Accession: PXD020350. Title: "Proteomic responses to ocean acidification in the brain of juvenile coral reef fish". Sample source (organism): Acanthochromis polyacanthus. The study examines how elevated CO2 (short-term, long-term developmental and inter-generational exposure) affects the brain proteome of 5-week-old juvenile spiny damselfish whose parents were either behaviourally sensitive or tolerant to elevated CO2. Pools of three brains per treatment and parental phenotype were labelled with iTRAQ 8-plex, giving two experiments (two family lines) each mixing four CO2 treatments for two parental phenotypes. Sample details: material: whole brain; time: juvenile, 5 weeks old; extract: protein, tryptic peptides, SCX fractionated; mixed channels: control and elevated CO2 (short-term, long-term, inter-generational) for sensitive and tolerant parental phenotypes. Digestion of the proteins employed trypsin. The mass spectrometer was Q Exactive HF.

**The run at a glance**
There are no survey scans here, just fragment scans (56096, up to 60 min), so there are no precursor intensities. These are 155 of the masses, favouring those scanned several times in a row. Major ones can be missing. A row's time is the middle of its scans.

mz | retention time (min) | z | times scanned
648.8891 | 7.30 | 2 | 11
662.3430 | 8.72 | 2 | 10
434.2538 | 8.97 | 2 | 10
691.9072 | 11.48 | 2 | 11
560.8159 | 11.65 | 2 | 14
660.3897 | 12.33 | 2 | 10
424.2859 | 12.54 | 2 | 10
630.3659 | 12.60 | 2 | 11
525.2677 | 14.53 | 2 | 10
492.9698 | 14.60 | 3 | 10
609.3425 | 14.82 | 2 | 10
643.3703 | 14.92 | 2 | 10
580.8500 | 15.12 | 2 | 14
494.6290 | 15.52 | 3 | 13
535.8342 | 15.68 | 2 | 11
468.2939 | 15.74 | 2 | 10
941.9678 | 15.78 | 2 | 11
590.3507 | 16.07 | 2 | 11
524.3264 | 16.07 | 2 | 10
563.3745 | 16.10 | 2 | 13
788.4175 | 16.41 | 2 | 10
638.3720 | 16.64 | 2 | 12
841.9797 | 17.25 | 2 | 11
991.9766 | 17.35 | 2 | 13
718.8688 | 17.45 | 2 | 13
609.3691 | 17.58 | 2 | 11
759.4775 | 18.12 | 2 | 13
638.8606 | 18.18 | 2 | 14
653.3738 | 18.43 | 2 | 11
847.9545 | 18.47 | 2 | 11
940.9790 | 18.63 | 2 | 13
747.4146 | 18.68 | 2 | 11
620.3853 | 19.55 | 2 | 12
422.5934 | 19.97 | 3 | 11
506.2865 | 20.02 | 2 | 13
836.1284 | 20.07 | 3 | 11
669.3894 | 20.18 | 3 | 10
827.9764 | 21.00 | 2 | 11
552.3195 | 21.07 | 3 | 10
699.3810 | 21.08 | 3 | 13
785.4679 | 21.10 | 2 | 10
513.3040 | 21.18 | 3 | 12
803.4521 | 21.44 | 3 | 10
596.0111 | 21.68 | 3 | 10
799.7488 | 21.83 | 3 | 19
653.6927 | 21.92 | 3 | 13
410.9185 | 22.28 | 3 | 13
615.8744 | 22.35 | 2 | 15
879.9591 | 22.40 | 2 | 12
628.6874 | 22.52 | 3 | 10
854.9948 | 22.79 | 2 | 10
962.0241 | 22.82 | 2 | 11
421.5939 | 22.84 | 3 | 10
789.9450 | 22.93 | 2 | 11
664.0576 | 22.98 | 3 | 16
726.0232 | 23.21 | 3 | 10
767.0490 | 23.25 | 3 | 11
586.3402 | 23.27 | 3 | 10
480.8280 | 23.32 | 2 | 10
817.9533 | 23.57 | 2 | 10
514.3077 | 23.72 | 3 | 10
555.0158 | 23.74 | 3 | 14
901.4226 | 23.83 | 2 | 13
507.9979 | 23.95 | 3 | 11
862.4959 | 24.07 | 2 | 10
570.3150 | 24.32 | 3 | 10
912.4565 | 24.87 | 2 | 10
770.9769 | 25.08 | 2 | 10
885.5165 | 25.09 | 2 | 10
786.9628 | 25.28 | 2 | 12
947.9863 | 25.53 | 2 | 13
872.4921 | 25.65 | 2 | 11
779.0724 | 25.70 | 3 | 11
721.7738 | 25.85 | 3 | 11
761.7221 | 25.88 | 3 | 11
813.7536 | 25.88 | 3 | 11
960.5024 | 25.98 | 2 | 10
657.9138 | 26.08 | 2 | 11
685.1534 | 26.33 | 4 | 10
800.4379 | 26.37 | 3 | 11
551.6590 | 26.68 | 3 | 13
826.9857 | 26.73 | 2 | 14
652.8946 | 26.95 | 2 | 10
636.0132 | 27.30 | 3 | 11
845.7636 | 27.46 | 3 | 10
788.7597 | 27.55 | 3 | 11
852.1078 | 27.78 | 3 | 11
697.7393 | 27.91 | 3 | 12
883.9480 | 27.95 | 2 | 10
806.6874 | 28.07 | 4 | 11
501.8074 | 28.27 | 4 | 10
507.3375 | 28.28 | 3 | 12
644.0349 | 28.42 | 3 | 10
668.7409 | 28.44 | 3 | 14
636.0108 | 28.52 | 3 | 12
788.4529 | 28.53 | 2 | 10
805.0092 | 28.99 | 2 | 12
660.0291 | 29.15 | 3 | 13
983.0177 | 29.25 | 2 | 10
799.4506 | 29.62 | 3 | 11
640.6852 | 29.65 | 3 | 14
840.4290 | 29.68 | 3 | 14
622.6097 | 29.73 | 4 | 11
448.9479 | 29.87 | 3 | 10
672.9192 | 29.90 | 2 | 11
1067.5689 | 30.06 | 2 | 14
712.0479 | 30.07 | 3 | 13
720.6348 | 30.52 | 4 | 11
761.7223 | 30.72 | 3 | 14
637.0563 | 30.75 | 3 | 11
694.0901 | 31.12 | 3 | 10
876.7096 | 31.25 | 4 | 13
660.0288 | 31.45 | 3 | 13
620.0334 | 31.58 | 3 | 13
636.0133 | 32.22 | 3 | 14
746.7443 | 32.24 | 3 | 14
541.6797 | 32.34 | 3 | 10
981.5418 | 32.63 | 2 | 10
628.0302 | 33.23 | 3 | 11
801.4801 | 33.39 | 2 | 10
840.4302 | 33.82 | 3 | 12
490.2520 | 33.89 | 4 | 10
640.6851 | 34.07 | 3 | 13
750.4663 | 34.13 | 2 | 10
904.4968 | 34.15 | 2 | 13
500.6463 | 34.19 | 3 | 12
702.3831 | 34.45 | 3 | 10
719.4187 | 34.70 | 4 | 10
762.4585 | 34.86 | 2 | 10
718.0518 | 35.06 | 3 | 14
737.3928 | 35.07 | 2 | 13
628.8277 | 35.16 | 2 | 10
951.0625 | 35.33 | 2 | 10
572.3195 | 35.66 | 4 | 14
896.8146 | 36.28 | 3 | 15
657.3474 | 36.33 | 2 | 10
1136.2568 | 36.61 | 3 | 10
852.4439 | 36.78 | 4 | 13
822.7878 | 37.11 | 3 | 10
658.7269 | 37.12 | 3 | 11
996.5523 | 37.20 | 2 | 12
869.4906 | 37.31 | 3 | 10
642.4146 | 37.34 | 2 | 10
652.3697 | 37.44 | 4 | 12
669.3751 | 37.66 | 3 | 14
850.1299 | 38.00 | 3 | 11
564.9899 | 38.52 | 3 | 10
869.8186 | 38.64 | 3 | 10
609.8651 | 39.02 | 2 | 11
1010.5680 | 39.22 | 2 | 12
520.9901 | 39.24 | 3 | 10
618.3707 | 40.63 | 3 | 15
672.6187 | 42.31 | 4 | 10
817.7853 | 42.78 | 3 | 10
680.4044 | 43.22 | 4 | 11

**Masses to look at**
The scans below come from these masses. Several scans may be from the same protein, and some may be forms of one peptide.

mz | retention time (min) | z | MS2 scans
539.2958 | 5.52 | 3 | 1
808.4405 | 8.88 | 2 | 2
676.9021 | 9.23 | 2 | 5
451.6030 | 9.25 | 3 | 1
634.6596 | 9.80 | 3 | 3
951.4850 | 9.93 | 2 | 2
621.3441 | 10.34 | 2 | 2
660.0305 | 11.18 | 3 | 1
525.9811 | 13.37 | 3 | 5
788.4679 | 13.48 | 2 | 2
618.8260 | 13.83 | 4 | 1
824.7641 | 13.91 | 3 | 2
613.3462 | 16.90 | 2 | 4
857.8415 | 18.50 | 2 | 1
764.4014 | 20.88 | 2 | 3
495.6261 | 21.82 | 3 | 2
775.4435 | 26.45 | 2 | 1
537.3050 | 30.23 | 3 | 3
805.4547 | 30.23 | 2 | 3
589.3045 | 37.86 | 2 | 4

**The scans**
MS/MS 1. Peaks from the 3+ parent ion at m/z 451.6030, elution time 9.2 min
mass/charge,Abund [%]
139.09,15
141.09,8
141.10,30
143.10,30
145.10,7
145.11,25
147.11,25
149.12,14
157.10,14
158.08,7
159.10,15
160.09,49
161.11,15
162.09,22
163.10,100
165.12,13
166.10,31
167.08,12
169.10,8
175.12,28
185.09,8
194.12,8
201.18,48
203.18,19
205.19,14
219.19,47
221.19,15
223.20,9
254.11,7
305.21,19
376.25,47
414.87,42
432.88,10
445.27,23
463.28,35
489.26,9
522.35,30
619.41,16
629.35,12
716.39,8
Assignments: 522.35 = y2, 619.41 = y3, 376.25 = b1, 463.28 = b2, 445.27 = b2-H2O, 629.35 = b4-H2O, 716.39 = b5-H2O
Proposed sequence: (itraq8)-ASPSSPAK(itraq8), probability 98%
Protein: Synapsin-1 (A0A3Q1EXW1)

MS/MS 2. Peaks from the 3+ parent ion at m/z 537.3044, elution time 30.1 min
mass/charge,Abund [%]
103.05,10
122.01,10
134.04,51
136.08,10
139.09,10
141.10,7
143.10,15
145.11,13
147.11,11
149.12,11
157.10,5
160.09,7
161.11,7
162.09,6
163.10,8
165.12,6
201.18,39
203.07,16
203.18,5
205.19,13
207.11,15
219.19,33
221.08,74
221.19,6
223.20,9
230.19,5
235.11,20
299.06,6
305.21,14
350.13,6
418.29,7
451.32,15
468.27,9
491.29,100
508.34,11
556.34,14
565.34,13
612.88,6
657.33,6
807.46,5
Assignments: 134.04 = y1, 221.08 = y2, 565.34 = b5²⁺, 203.07 = y2-H2O, 350.13 = y3-H2O, 556.34 = b5-H2O²⁺, 612.88 = b6-H2O²⁺, 305.21 = whole tag
Proposed sequence: (itraq8)-K(itraq8)SFASLFSD, probability 90%
Protein: Synapsin-1 (A0A3Q1EXW1)

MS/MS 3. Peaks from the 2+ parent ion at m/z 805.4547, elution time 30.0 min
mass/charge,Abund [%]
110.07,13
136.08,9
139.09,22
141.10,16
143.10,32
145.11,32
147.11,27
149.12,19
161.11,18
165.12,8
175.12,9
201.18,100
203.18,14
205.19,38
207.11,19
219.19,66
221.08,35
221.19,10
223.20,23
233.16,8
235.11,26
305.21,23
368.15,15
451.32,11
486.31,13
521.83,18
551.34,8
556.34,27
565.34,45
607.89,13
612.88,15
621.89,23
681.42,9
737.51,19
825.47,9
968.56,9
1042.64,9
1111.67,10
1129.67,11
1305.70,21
Assignments: 221.08 = y2, 368.15 = y3, 737.51 = b1, 1042.64 = b4, 521.83 = b4²⁺, 1129.67 = b5, 565.34 = b5²⁺, 621.89 = b6²⁺, 1111.67 = b5-H2O, 556.34 = b5-H2O²⁺, 612.88 = b6-H2O²⁺, 305.21 = whole tag
Proposed sequence: (itraq8)-K(itraq8)SFASLFSD, probability 99%
Protein: Synapsin-1 (A0A3Q1EXW1)

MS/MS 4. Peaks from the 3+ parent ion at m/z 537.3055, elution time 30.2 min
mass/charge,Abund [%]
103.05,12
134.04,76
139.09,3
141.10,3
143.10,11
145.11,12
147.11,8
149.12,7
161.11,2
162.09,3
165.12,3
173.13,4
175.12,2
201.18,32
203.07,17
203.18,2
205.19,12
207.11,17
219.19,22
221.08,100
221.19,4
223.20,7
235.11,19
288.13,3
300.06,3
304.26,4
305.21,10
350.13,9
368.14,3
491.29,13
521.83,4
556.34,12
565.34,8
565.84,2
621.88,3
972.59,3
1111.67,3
Same neutral mass as scan 3, in a different charge state and at about the same time. Shared peaks include scan 3's b4²⁺, b5²⁺, b6²⁺, y2 and y3.
Assignments: 134.04 = y1, 221.08 = y2, 368.14 = y3, 521.83 = b4²⁺, 565.34 = b5²⁺, 621.88 = b6²⁺, 203.07 = y2-H2O, 350.13 = y3-H2O, 1111.67 = b5-H2O, 556.34 = b5-H2O²⁺, 207.11 = int. SF-CO, 235.11 = int. SF, 305.21 = whole tag
Proposed sequence: (itraq8)-K(itraq8)SFASLFSD, probability 99%
Protein: Synapsin-1 (A0A3Q1EXW1)

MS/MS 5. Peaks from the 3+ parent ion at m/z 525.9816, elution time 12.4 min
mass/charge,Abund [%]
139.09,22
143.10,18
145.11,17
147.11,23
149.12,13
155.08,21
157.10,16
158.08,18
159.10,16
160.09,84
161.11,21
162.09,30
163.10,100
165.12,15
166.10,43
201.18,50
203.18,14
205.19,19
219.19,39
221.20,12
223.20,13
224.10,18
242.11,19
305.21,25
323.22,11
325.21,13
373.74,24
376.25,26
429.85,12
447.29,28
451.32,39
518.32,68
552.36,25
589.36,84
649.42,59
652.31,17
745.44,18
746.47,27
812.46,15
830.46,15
Assignments: 451.32 = y1, 552.36 = y2, 649.42 = y3, 325.21 = y3²⁺, 746.47 = y4, 373.74 = y4²⁺, 376.25 = b1, 447.29 = b2, 518.32 = b3, 589.36 = b4, 830.46 = b7, 812.46 = b7-H2O, 224.10 = int. PGS-H2O, 242.11 = int. PGS, 305.21 = whole tag
Proposed sequence: (itraq8)-AAAAPGSPPTK(itraq8), probability 99%
Protein: Synapsin-1 (A0A3Q1EXW1)

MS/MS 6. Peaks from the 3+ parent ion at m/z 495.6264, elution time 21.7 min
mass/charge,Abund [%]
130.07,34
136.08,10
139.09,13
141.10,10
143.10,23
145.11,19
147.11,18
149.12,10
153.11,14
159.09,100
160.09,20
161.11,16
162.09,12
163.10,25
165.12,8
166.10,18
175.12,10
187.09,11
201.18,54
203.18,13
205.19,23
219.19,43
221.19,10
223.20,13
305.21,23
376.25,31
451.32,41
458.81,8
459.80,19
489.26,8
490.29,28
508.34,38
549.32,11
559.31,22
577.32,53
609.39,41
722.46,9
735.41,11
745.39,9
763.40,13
Assignments: 451.32 = y1, 508.34 = y2, 609.39 = y3, 722.46 = y4, 376.25 = b1, 490.29 = b2, 577.32 = b3, 763.40 = b4, 559.31 = b3-H2O, 745.39 = b4-H2O, 549.32 = a3, 735.41 = a4, 159.09 = immonium W, 305.21 = whole tag
Proposed sequence: (itraq8)-ANSWLTGK(itraq8), probability 99%
Protein: KIAA0513 (A0A3Q1F9T7)

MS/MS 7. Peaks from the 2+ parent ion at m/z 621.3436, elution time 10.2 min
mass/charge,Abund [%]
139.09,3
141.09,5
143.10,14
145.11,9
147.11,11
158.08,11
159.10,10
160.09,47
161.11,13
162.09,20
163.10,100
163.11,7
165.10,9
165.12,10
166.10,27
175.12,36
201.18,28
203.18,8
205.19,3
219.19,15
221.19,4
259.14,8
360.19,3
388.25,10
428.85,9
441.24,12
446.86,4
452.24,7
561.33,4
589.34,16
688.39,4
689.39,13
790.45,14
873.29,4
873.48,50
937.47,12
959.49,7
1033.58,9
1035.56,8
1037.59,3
Assignments: 175.12 = y1, 561.33 = y5, 689.39 = y6, 790.45 = y7, 452.24 = b1, 259.14 = y2-NH3, 360.19 = y3-NH3, 688.39 = b4-CH4SO
Proposed sequence: (itraq8)-M(ox)TQALTTR, probability 90%
Protein: Synapsin-1 (A0A3Q1EXW1)

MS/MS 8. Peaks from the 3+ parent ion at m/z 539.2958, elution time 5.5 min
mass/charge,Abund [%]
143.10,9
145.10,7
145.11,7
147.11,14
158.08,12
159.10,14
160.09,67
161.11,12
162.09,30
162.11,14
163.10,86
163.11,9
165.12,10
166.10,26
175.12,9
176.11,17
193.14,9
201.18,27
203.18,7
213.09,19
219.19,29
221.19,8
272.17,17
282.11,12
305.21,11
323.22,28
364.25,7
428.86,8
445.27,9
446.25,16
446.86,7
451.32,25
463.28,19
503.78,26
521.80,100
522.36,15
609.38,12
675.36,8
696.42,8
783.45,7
Assignments: 451.32 = y1, 522.36 = y2, 609.38 = y3, 696.42 = y4, 783.45 = y5, 463.28 = b2, 675.36 = b4, 445.27 = b2-H2O, 364.25 = a1, 305.21 = whole tag
Proposed sequence: (itraq8)-SAPDSASSSAK(itraq8), probability 90%
Protein: Synapsin-1 (A0A3Q1EXW1)

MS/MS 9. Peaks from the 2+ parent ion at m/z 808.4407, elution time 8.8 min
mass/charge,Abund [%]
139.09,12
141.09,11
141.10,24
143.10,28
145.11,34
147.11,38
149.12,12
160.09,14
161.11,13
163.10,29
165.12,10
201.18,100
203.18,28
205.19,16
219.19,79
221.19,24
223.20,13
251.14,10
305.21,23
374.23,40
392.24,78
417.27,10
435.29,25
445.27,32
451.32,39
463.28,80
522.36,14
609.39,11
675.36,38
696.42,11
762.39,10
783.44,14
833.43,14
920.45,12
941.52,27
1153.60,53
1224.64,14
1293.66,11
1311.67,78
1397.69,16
Same neutral mass as scan 8, at another charge, but 3 min later. The peaks in common include scan 8's b2, b4, y1, y2, y3, y4 and y5.
Assignments: 451.32 = y1, 522.36 = y2, 609.39 = y3, 696.42 = y4, 783.44 = y5, 941.52 = y7, 1153.60 = y9, 1224.64 = y10, 392.24 = b1, 463.28 = b2, 675.36 = b4, 762.39 = b5, 833.43 = b6, 445.27 = b2-H2O, 435.29 = a2, 305.21 = whole tag
Proposed sequence: (itraq8)-SAPDSASSSAK(itraq8), probability 99%
Protein: Synapsin-1 (A0A3Q1EXW1)

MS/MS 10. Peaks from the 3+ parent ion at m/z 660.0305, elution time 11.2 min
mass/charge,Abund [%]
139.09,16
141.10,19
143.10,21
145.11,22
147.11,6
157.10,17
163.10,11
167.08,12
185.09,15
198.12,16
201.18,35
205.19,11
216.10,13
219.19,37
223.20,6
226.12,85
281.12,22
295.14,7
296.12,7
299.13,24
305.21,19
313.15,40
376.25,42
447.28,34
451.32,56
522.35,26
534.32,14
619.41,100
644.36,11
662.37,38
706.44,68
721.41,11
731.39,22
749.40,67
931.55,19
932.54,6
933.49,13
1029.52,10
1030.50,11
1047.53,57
Assignments: 451.32 = y1, 522.35 = y2, 619.41 = y3, 706.44 = y4, 931.55 = y6, 376.25 = b1, 447.28 = b2, 534.32 = b3, 662.37 = b4, 749.40 = b5, 933.49 = b7, 1047.53 = b8, 644.36 = b4-H2O, 731.39 = b5-H2O, 1029.52 = b8-H2O, 1030.50 = b8-NH3, 721.41 = a5, 157.10 = int. SP-CO, 167.08 = int. SP-H2O, 185.09 = int. SP, 198.12 = int. PQ-CO, 216.10 = int. SQ, 226.12 = int. PQ, 281.12 = int. PSN-H2O, 295.14 = int. QSP-H2O, 299.13 = int. PSN, 313.15 = int. QSP, 305.21 = whole tag
Proposed sequence: (itraq8)-AASQSPSNPQSPAK(itraq8), probability 99%
Protein: Synapsin-1 (A0A3Q1EXW1)

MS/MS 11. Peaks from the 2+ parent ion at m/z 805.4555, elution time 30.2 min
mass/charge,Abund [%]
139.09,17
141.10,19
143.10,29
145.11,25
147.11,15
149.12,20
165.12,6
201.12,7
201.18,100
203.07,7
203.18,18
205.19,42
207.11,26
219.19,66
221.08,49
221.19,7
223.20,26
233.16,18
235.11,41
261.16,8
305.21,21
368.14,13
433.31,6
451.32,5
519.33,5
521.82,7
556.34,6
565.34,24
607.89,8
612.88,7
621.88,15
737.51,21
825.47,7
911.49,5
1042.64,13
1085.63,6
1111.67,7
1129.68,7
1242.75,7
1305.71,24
The same precursor as scan 3 and at about the same time. The peaks in common include that scan's b1, b4, b4²⁺, b5, b5²⁺, b6²⁺, y2 and y3.
Assignments: 221.08 = y2, 368.14 = y3, 737.51 = b1, 1042.64 = b4, 521.82 = b4²⁺, 1129.68 = b5, 565.34 = b5²⁺, 1242.75 = b6, 621.88 = b6²⁺, 203.07 = y2-H2O, 1111.67 = b5-H2O, 556.34 = b5-H2O²⁺, 612.88 = b6-H2O²⁺, 305.21 = whole tag
Proposed sequence: (itraq8)-K(itraq8)SFASLFSD, probability 99%
Protein: Synapsin-1 (A0A3Q1EXW1)

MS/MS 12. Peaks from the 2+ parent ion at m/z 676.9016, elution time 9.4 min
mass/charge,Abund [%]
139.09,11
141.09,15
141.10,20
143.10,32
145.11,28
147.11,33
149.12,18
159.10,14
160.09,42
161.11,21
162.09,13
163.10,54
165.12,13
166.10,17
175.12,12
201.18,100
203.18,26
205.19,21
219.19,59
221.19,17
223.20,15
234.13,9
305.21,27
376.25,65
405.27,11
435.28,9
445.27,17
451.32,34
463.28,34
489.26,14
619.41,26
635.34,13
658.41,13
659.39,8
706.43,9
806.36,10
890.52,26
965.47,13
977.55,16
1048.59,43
Same neutral mass as scan 1, at another charge and at about the same time. Recurring here: scan 1's b1, b2 and y3.
Assignments: 451.32 = y1, 619.41 = y3, 706.43 = y4, 890.52 = y6, 977.55 = y7, 376.25 = b1, 463.28 = b2, 445.27 = b2-H2O, 435.28 = a2, 305.21 = whole tag
Proposed sequence: (itraq8)-ASPSSPAK(itraq8), probability 99%
Protein: Synapsin-1 (A0A3Q1EXW1)

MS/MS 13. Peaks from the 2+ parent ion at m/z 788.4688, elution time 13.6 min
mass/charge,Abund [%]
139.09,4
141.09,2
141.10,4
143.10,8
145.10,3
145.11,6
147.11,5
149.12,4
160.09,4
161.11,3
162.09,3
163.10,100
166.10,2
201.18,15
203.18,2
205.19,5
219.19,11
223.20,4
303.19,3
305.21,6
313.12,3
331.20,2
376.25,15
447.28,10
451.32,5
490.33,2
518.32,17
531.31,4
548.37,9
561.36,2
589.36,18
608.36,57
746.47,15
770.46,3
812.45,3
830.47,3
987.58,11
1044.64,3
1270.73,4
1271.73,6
Same neutral mass as scan 5, at another charge. Recurring here: scan 5's b1, b2, b3, b4, b7, y1 and y4.
Assignments: 451.32 = y1, 746.47 = y4, 987.58 = y7, 376.25 = b1, 447.28 = b2, 518.32 = b3, 589.36 = b4, 830.47 = b7, 812.45 = b7-H2O, 490.33 = a3, 561.36 = a4, 305.21 = whole tag
Proposed sequence: (itraq8)-AAAAPGSPPTK(itraq8), probability 98%
Protein: Synapsin-1 (A0A3Q1EXW1)

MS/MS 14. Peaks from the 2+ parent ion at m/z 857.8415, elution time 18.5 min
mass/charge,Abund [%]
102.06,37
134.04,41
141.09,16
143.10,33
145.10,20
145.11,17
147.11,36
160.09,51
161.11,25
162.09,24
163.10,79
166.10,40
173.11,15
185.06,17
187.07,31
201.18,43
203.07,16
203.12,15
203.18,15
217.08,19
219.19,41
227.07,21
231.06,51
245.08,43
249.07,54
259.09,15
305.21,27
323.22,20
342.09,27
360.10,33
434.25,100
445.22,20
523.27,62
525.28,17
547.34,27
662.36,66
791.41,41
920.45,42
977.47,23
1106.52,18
Assignments: no ion series assigned
Proposed sequence: no confident match

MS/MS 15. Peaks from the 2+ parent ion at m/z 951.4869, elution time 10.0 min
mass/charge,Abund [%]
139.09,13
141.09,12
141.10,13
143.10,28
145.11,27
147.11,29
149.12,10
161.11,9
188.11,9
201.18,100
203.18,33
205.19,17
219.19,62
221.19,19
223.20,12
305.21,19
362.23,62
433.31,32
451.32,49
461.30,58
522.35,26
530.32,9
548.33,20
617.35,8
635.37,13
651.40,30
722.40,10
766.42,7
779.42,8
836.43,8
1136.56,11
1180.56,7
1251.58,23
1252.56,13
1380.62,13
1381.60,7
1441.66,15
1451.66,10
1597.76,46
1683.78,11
Assignments: 451.32 = y1, 522.35 = y2, 651.40 = y3, 766.42 = y4, 1180.56 = y9, 1441.66 = y12, 362.23 = b1, 461.30 = b2, 548.33 = b3, 635.37 = b4, 722.40 = b5, 779.42 = b6, 836.43 = b7, 1136.56 = b10, 1251.58 = b11, 1380.62 = b12, 1451.66 = b13, 530.32 = b3-H2O, 617.35 = b4-H2O, 433.31 = a2, 305.21 = whole tag
Proposed sequence: (itraq8)-GVSSSGGDGQDEAK(itraq8), probability 99%
Protein: Synapsin-1 (A0A3Q1EXW1)

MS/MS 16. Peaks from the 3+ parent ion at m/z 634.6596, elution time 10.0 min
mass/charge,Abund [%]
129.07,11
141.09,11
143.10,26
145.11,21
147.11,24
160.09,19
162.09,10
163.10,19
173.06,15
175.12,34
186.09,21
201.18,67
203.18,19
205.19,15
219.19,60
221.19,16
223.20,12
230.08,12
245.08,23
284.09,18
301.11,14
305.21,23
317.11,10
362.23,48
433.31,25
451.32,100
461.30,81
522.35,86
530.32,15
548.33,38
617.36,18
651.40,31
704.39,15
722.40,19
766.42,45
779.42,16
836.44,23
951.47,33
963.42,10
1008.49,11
The same neutral mass as scan 15, in a different charge state and at about the same time. Recurring here: that scan's b3, b5, b6, b7, y1, y2, y3 and y4.
Assignments: 451.32 = y1, 522.35 = y2, 651.40 = y3, 766.42 = y4, 362.23 = b1, 461.30 = b2, 548.33 = b3, 722.40 = b5, 779.42 = b6, 836.44 = b7, 951.47 = b8, 1008.49 = b9, 530.32 = b3-H2O, 617.36 = b4-H2O, 704.39 = b5-H2O, 433.31 = a2, 173.06 = int. GD, 186.09 = int. GQ, 230.08 = int. GGD, 245.08 = int. DE, 301.11 = int. DGQ, 317.11 = int. SGGD, 305.21 = whole tag
Proposed sequence: (itraq8)-GVSSSGGDGQDEAK(itraq8), probability 99%
Protein: Synapsin-1 (A0A3Q1EXW1)

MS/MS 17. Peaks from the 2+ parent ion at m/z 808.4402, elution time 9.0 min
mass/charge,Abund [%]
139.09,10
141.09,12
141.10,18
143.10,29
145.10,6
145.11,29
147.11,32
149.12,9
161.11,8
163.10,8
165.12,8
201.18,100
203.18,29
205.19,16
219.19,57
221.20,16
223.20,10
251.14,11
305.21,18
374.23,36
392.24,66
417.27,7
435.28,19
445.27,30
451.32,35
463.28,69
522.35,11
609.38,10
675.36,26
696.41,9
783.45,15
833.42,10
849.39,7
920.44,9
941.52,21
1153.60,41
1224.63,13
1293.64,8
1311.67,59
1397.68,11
Same neutral mass as scan 8, in a different charge state, but 3 min later. Recurring here: that scan's b2, b4, y1, y2, y3, y4 and y5.
Assignments: 451.32 = y1, 522.35 = y2, 609.38 = y3, 696.41 = y4, 783.45 = y5, 941.52 = y7, 1153.60 = y9, 1224.63 = y10, 392.24 = b1, 463.28 = b2, 675.36 = b4, 833.42 = b6, 445.27 = b2-H2O, 435.28 = a2, 305.21 = whole tag
Proposed sequence: (itraq8)-SAPDSASSSAK(itraq8), probability 99%
Protein: Synapsin-1 (A0A3Q1EXW1)

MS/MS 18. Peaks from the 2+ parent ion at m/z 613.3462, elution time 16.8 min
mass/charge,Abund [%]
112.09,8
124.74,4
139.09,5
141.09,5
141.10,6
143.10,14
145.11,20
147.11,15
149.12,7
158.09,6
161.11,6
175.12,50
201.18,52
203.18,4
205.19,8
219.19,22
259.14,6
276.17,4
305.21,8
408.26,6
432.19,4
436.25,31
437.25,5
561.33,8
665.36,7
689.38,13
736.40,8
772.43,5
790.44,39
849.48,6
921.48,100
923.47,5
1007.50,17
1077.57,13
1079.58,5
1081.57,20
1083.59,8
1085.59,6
Against scan 7, this peptide measures about 15.99 Da lighter. Recurring here: that scan's y1, y5 and y7. Moved by the same mass: that scan's b1 to 436.25.
Assignments: 175.12 = y1, 276.17 = y2, 561.33 = y5, 790.44 = y7, 436.25 = b1, 665.36 = b3, 736.40 = b4, 849.48 = b5, 158.09 = y1-NH3, 259.14 = y2-NH3, 772.43 = y7-H2O, 408.26 = a1, 112.09 = immonium R-NH3, 305.21 = whole tag
Proposed sequence: (itraq8)-MTQALTTR, probability 99%
Protein: Synapsin-1 (A0A3Q1EXW1)

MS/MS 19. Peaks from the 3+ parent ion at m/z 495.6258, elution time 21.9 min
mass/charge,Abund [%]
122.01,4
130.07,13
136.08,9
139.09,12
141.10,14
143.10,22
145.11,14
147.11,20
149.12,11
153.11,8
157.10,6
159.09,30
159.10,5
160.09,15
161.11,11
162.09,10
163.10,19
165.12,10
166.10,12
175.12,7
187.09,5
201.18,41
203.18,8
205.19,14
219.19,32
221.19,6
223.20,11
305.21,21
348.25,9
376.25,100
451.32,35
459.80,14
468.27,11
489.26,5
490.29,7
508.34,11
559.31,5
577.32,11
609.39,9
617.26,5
Same precursor as scan 6 and at about the same time. The peaks in common include that scan's b1, b2, b3, y1, y2 and y3.
Assignments: 451.32 = y1, 508.34 = y2, 609.39 = y3, 376.25 = b1, 490.29 = b2, 577.32 = b3, 559.31 = b3-H2O, 348.25 = a1, 159.09 = immonium W, 305.21 = whole tag
Proposed sequence: (itraq8)-ANSWLTGK(itraq8), probability 99%
Protein: KIAA0513 (A0A3Q1F9T7)

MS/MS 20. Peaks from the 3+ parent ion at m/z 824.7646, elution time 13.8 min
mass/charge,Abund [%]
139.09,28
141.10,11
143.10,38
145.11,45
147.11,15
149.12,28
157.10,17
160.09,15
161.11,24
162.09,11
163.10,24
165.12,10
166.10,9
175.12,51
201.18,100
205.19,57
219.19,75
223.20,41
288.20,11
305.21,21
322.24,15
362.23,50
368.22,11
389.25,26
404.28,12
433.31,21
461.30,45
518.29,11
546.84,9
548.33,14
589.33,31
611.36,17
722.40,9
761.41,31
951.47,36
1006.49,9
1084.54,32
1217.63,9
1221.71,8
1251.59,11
Relative to scan 15, the neutral mass is about 570.31 Da heavier. Recurring here: that scan's b1, b2, b3 and b5. Moved by the same mass: scan 15's y3 to 1221.71 (y8 here).
Assignments: 175.12 = y1, 288.20 = y2, 389.25 = y3, 518.29 = y4, 589.33 = y5, 546.84 = y7²⁺, 1221.71 = y8, 611.36 = y8²⁺, 761.41 = y11²⁺, 1006.49 = y17²⁺, 362.23 = b1, 461.30 = b2, 548.33 = b3, 722.40 = b5, 951.47 = b8, 1084.54 = b17-NH3²⁺, 433.31 = a2, 305.21 = whole tag
Proposed sequence: (itraq8)-GVSSSGGDGQDEAK(itraq8)AETIR, probability 99%
Protein: Synapsin-1 (A0A3Q1EXW1)

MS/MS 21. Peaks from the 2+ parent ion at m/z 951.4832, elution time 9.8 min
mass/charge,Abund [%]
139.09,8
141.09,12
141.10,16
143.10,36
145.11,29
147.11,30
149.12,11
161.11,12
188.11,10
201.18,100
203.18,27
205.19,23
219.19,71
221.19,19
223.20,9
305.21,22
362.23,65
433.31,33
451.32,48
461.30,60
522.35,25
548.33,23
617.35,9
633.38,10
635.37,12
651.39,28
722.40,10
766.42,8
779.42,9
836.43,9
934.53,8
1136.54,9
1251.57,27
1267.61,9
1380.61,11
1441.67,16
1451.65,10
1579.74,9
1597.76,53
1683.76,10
The same neutral mass as scan 16, in a different charge state and at about the same time. The peaks in common include scan 16's b3, b5, b6, b7, y1, y2, y3 and y4.
Assignments: 451.32 = y1, 522.35 = y2, 651.39 = y3, 766.42 = y4, 1267.61 = y10, 1441.67 = y12, 362.23 = b1, 461.30 = b2, 548.33 = b3, 635.37 = b4, 722.40 = b5, 779.42 = b6, 836.43 = b7, 1136.54 = b10, 1251.57 = b11, 1380.61 = b12, 1451.65 = b13, 633.38 = y3-H2O, 617.35 = b4-H2O, 433.31 = a2, 305.21 = whole tag
Proposed sequence: (itraq8)-GVSSSGGDGQDEAK(itraq8), probability 99%
Protein: Synapsin-1 (A0A3Q1EXW1)

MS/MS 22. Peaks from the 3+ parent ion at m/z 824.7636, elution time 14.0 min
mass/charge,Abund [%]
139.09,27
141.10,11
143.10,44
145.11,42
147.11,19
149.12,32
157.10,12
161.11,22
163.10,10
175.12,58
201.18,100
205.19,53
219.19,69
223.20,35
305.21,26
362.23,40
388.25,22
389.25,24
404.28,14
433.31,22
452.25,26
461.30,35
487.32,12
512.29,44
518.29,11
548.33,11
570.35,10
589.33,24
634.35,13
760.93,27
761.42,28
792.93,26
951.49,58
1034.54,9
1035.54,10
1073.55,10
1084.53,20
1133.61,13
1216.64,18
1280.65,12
The same precursor as scan 20 and at about the same time. Recurring here: that scan's b2, b3, b8, y1, y3, y4, y5 and y11²⁺.
Assignments: 175.12 = y1, 389.25 = y3, 518.29 = y4, 589.33 = y5, 761.42 = y11²⁺, 362.23 = b1, 461.30 = b2, 548.33 = b3, 951.49 = b8, 1084.53 = b17-NH3²⁺, 433.31 = a2, 305.21 = whole tag
Proposed sequence: (itraq8)-GVSSSGGDGQDEAK(itraq8)AETIR, probability 90%
Protein: Synapsin-1 (A0A3Q1EXW1)

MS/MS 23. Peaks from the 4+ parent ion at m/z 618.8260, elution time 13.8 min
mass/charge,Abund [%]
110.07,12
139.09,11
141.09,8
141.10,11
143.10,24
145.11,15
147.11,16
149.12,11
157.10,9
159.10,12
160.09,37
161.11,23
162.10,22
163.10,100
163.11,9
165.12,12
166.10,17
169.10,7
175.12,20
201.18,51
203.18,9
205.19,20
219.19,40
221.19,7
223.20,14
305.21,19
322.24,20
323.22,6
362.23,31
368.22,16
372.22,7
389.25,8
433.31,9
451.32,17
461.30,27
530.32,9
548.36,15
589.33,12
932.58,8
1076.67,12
Same neutral mass as scan 20, in a different charge state and at about the same time. Recurring here: scan 20's b1, b2, y1, y3 and y5.
Assignments: 175.12 = y1, 389.25 = y3, 589.33 = y5, 362.23 = b1, 461.30 = b2, 372.22 = y3-NH3, 530.32 = b3-H2O, 433.31 = a2, 305.21 = whole tag
Proposed sequence: (itraq8)-GVSSSGGDGQDEAK(itraq8)AETIR, probability 90%
Protein: Synapsin-1 (A0A3Q1EXW1)

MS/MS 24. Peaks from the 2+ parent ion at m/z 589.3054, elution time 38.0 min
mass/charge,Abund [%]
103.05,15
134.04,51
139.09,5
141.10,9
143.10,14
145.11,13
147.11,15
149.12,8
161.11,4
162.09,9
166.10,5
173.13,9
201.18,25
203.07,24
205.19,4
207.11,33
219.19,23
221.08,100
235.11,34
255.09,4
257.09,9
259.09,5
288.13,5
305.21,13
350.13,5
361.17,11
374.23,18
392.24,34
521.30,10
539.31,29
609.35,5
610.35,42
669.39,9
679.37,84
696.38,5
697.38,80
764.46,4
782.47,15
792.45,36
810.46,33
Against scan 3, this peptide measures about 432.30 Da lighter. Shared peaks include scan 3's y2. Moved by the same mass: that scan's b4 to 610.35 (b3 here), b5 to 697.38 (b4 here).
Assignments: 134.04 = y1, 221.08 = y2, 392.24 = b1, 539.31 = b2, 610.35 = b3, 697.38 = b4, 810.46 = b5, 203.07 = y2-H2O, 350.13 = y3-H2O, 521.30 = b2-H2O, 679.37 = b4-H2O, 792.45 = b5-H2O, 669.39 = a4, 782.47 = a5, 207.11 = int. FS-CO, 235.11 = int. FS, 305.21 = whole tag
Proposed sequence: (itraq8)-SFASLFSD, probability 99%
Protein: Synapsin-1 (A0A3Q1EXW1)

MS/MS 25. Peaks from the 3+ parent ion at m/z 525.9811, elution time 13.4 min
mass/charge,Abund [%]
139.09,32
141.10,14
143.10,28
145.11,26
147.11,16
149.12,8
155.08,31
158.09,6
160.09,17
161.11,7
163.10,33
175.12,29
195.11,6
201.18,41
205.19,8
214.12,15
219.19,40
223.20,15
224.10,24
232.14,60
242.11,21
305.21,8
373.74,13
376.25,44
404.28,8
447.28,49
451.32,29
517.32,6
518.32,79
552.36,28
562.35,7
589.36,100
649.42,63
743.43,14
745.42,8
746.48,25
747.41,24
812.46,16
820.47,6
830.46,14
Same precursor as scan 5. Recurring here: scan 5's b3, b4, b7, y1, y2, y3, y4 and y4²⁺.
Assignments: 451.32 = y1, 552.36 = y2, 649.42 = y3, 746.48 = y4, 373.74 = y4²⁺, 376.25 = b1, 447.28 = b2, 518.32 = b3, 589.36 = b4, 743.43 = b6, 830.46 = b7, 812.46 = b7-H2O, 155.08 = int. PG, 195.11 = int. PP, 214.12 = int. AAA, 224.10 = int. PGS-H2O, 242.11 = int. PGS, 305.21 = whole tag
Proposed sequence: (itraq8)-AAAAPGSPPTK(itraq8), probability 99%
Protein: Synapsin-1 (A0A3Q1EXW1)

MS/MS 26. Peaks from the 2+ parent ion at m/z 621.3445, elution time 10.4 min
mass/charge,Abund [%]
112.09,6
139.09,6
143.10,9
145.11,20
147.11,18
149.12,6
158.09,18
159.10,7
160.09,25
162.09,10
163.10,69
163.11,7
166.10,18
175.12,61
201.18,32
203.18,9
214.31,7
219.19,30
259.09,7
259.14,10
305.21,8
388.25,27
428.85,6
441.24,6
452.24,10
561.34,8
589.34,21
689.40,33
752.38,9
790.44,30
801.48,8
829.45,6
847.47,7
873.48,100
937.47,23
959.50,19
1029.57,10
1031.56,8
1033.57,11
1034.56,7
The same precursor as scan 7 and at about the same time. The peaks in common include scan 7's b1, y1, y5, y6 and y7.
Assignments: 175.12 = y1, 561.34 = y5, 689.40 = y6, 790.44 = y7, 452.24 = b1, 752.38 = b4, 158.09 = y1-NH3, 259.14 = y2-NH3, 801.48 = b5-CH4SO, 847.47 = b5-H2O, 589.34 = prec-CH4SO²⁺, 112.09 = immonium R-NH3, 305.21 = whole tag
Proposed sequence: (itraq8)-M(ox)TQALTTR, probability 99%
Protein: Synapsin-1 (A0A3Q1EXW1)

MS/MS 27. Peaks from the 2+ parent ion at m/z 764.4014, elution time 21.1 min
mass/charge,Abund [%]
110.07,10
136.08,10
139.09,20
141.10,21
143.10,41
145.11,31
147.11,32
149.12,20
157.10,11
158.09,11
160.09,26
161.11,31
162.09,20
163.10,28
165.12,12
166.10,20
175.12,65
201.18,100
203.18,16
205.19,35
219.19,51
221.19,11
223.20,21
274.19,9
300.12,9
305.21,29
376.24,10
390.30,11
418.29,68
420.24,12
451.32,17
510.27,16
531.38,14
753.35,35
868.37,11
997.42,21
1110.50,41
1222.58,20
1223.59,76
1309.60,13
Assignments: 175.12 = y1, 510.27 = y4, 753.35 = y6, 868.37 = y7, 997.42 = y8, 1110.50 = y9, 418.29 = b1, 531.38 = b2, 158.09 = y1-NH3, 390.30 = a1, 136.08 = immonium Y, 305.21 = whole tag
Proposed sequence: (itraq8)-LIEDNEYTAR, probability 50% / (itraq8)-IIEDNEYTAR, probability 50%
The sequence fits with Ile and with Leu.
Protein: Tyrosine-protein kinase (A0A3Q1FEC3)

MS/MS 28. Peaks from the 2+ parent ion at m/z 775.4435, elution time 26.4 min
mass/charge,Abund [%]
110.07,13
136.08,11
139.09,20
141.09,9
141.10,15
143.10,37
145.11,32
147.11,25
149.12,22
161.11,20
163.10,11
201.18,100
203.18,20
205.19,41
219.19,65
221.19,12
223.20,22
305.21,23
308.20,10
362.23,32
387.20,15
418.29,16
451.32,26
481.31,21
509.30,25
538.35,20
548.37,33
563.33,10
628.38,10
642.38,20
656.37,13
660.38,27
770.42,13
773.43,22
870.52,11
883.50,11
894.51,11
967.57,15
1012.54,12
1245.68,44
Assignments: 451.32 = y1, 538.35 = y2, 894.51 = y6, 362.23 = b1, 509.30 = b2, 656.37 = b3, 770.42 = b5, 883.50 = b6, 1012.54 = b7, 481.31 = a2, 628.38 = a3, 305.21 = whole tag
Proposed sequence: (itraq8)-GFFGGLESK(itraq8), probability 99%
Protein: KIAA0513 (A0A3Q1F9T7)

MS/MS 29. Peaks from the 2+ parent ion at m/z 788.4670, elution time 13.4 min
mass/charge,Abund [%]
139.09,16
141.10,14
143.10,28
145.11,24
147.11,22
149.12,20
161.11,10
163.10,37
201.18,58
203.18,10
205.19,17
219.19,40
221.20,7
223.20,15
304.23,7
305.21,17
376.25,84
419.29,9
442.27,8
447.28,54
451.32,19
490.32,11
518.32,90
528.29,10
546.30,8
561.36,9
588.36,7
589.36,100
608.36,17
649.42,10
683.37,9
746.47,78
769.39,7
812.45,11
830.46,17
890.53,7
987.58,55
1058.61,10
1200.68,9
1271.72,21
The same neutral mass as scan 25, in a different charge state and at about the same time. Shared peaks include that scan's b1, b2, b3, b4, b7, y1, y3 and y4.
Assignments: 451.32 = y1, 649.42 = y3, 746.47 = y4, 890.53 = y6, 987.58 = y7, 1058.61 = y8, 1200.68 = y10, 376.25 = b1, 447.28 = b2, 518.32 = b3, 589.36 = b4, 830.46 = b7, 812.45 = b7-H2O, 419.29 = a2, 490.32 = a3, 561.36 = a4, 305.21 = whole tag
Proposed sequence: (itraq8)-AAAAPGSPPTK(itraq8), probability 99%
Protein: Synapsin-1 (A0A3Q1EXW1)

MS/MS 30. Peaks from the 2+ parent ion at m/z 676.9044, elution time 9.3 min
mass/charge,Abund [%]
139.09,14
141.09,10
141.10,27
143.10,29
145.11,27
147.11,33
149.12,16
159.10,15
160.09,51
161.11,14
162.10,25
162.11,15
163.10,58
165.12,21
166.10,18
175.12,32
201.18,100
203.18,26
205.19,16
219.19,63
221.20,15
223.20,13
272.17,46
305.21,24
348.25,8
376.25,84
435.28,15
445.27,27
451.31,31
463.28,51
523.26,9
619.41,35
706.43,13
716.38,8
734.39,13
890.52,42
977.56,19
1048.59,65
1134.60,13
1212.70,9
The same precursor as scan 12 and at about the same time. The peaks in common include that scan's b1, b2, y1, y3, y4, y6 and y7.
Assignments: 451.31 = y1, 619.41 = y3, 706.43 = y4, 890.52 = y6, 977.56 = y7, 376.25 = b1, 463.28 = b2, 734.39 = b5, 445.27 = b2-H2O, 716.38 = b5-H2O, 348.25 = a1, 435.28 = a2, 305.21 = whole tag
Proposed sequence: (itraq8)-ASPSSPAK(itraq8), probability 99%
Protein: Synapsin-1 (A0A3Q1EXW1)

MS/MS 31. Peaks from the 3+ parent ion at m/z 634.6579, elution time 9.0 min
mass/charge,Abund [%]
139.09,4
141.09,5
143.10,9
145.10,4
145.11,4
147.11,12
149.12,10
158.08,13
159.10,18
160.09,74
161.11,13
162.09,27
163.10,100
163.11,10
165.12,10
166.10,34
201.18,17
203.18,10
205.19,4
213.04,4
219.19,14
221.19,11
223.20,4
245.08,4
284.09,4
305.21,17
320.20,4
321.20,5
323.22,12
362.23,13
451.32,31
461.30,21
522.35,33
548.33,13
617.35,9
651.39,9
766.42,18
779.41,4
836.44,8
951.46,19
The same neutral mass as scan 21, in a different charge state. Shared peaks include that scan's b2, b3, b6, b7, y1, y2, y3 and y4.
Assignments: 451.32 = y1, 522.35 = y2, 651.39 = y3, 766.42 = y4, 362.23 = b1, 461.30 = b2, 548.33 = b3, 779.41 = b6, 836.44 = b7, 951.46 = b8, 617.35 = b4-H2O, 305.21 = whole tag
Proposed sequence: (itraq8)-GVSSSGGDGQDEAK(itraq8), probability 99%
Protein: Synapsin-1 (A0A3Q1EXW1)

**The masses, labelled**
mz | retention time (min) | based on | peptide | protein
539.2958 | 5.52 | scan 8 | (itraq8)-SAPDSASSSAK(itraq8) | Synapsin-1 (A0A3Q1EXW1)
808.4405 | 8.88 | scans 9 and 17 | (itraq8)-SAPDSASSSAK(itraq8) | Synapsin-1 (A0A3Q1EXW1)
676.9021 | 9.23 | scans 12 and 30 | (itraq8)-ASPSSPAK(itraq8) | Synapsin-1 (A0A3Q1EXW1)
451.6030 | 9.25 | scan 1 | (itraq8)-ASPSSPAK(itraq8) | Synapsin-1 (A0A3Q1EXW1)
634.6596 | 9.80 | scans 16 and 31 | (itraq8)-GVSSSGGDGQDEAK(itraq8) | Synapsin-1 (A0A3Q1EXW1)
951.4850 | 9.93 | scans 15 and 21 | (itraq8)-GVSSSGGDGQDEAK(itraq8) | Synapsin-1 (A0A3Q1EXW1)
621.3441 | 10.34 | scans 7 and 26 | (itraq8)-M(ox)TQALTTR | Synapsin-1 (A0A3Q1EXW1)
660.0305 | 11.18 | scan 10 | (itraq8)-AASQSPSNPQSPAK(itraq8) | Synapsin-1 (A0A3Q1EXW1)
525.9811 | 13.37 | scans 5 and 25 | (itraq8)-AAAAPGSPPTK(itraq8) | Synapsin-1 (A0A3Q1EXW1)
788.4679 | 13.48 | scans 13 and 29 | (itraq8)-AAAAPGSPPTK(itraq8) | Synapsin-1 (A0A3Q1EXW1)
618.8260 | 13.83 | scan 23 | (itraq8)-GVSSSGGDGQDEAK(itraq8)AETIR | Synapsin-1 (A0A3Q1EXW1)
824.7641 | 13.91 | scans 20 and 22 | (itraq8)-GVSSSGGDGQDEAK(itraq8)AETIR | Synapsin-1 (A0A3Q1EXW1)
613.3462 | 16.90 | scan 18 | (itraq8)-MTQALTTR | Synapsin-1 (A0A3Q1EXW1)
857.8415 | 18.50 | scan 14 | not assigned | -
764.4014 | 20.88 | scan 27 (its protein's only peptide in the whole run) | (itraq8)-LIEDNEYTAR (I or L uncertain) | Tyrosine-protein kinase (A0A3Q1FEC3) (rests on one peptide)
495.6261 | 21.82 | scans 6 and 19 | (itraq8)-ANSWLTGK(itraq8) | KIAA0513 (A0A3Q1F9T7)
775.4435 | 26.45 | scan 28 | (itraq8)-GFFGGLESK(itraq8) | KIAA0513 (A0A3Q1F9T7)
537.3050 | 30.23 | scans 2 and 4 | (itraq8)-K(itraq8)SFASLFSD | Synapsin-1 (A0A3Q1EXW1)
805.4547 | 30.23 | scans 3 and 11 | (itraq8)-K(itraq8)SFASLFSD | Synapsin-1 (A0A3Q1EXW1)
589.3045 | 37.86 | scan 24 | (itraq8)-SFASLFSD | Synapsin-1 (A0A3Q1EXW1)

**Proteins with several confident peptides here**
- Scans 1, 2, 3, 4, 5, 7, 8, 9, 10, 11, 12, 13, 15, 16, 17, 18, 20, 21, 22, 23, 24, 25, 26, 29, 30 and 31: 9 peptides of Synapsin-1 (A0A3Q1EXW1). These scans cover residues 434-441, 562-591, 706-719, 779-797 and 801-809 of its 809 residues.
- Scans 6, 19 and 28: 2 peptides of KIAA0513 (A0A3Q1F9T7). These scans cover residues 239-246 and 264-272 of its 425 residues.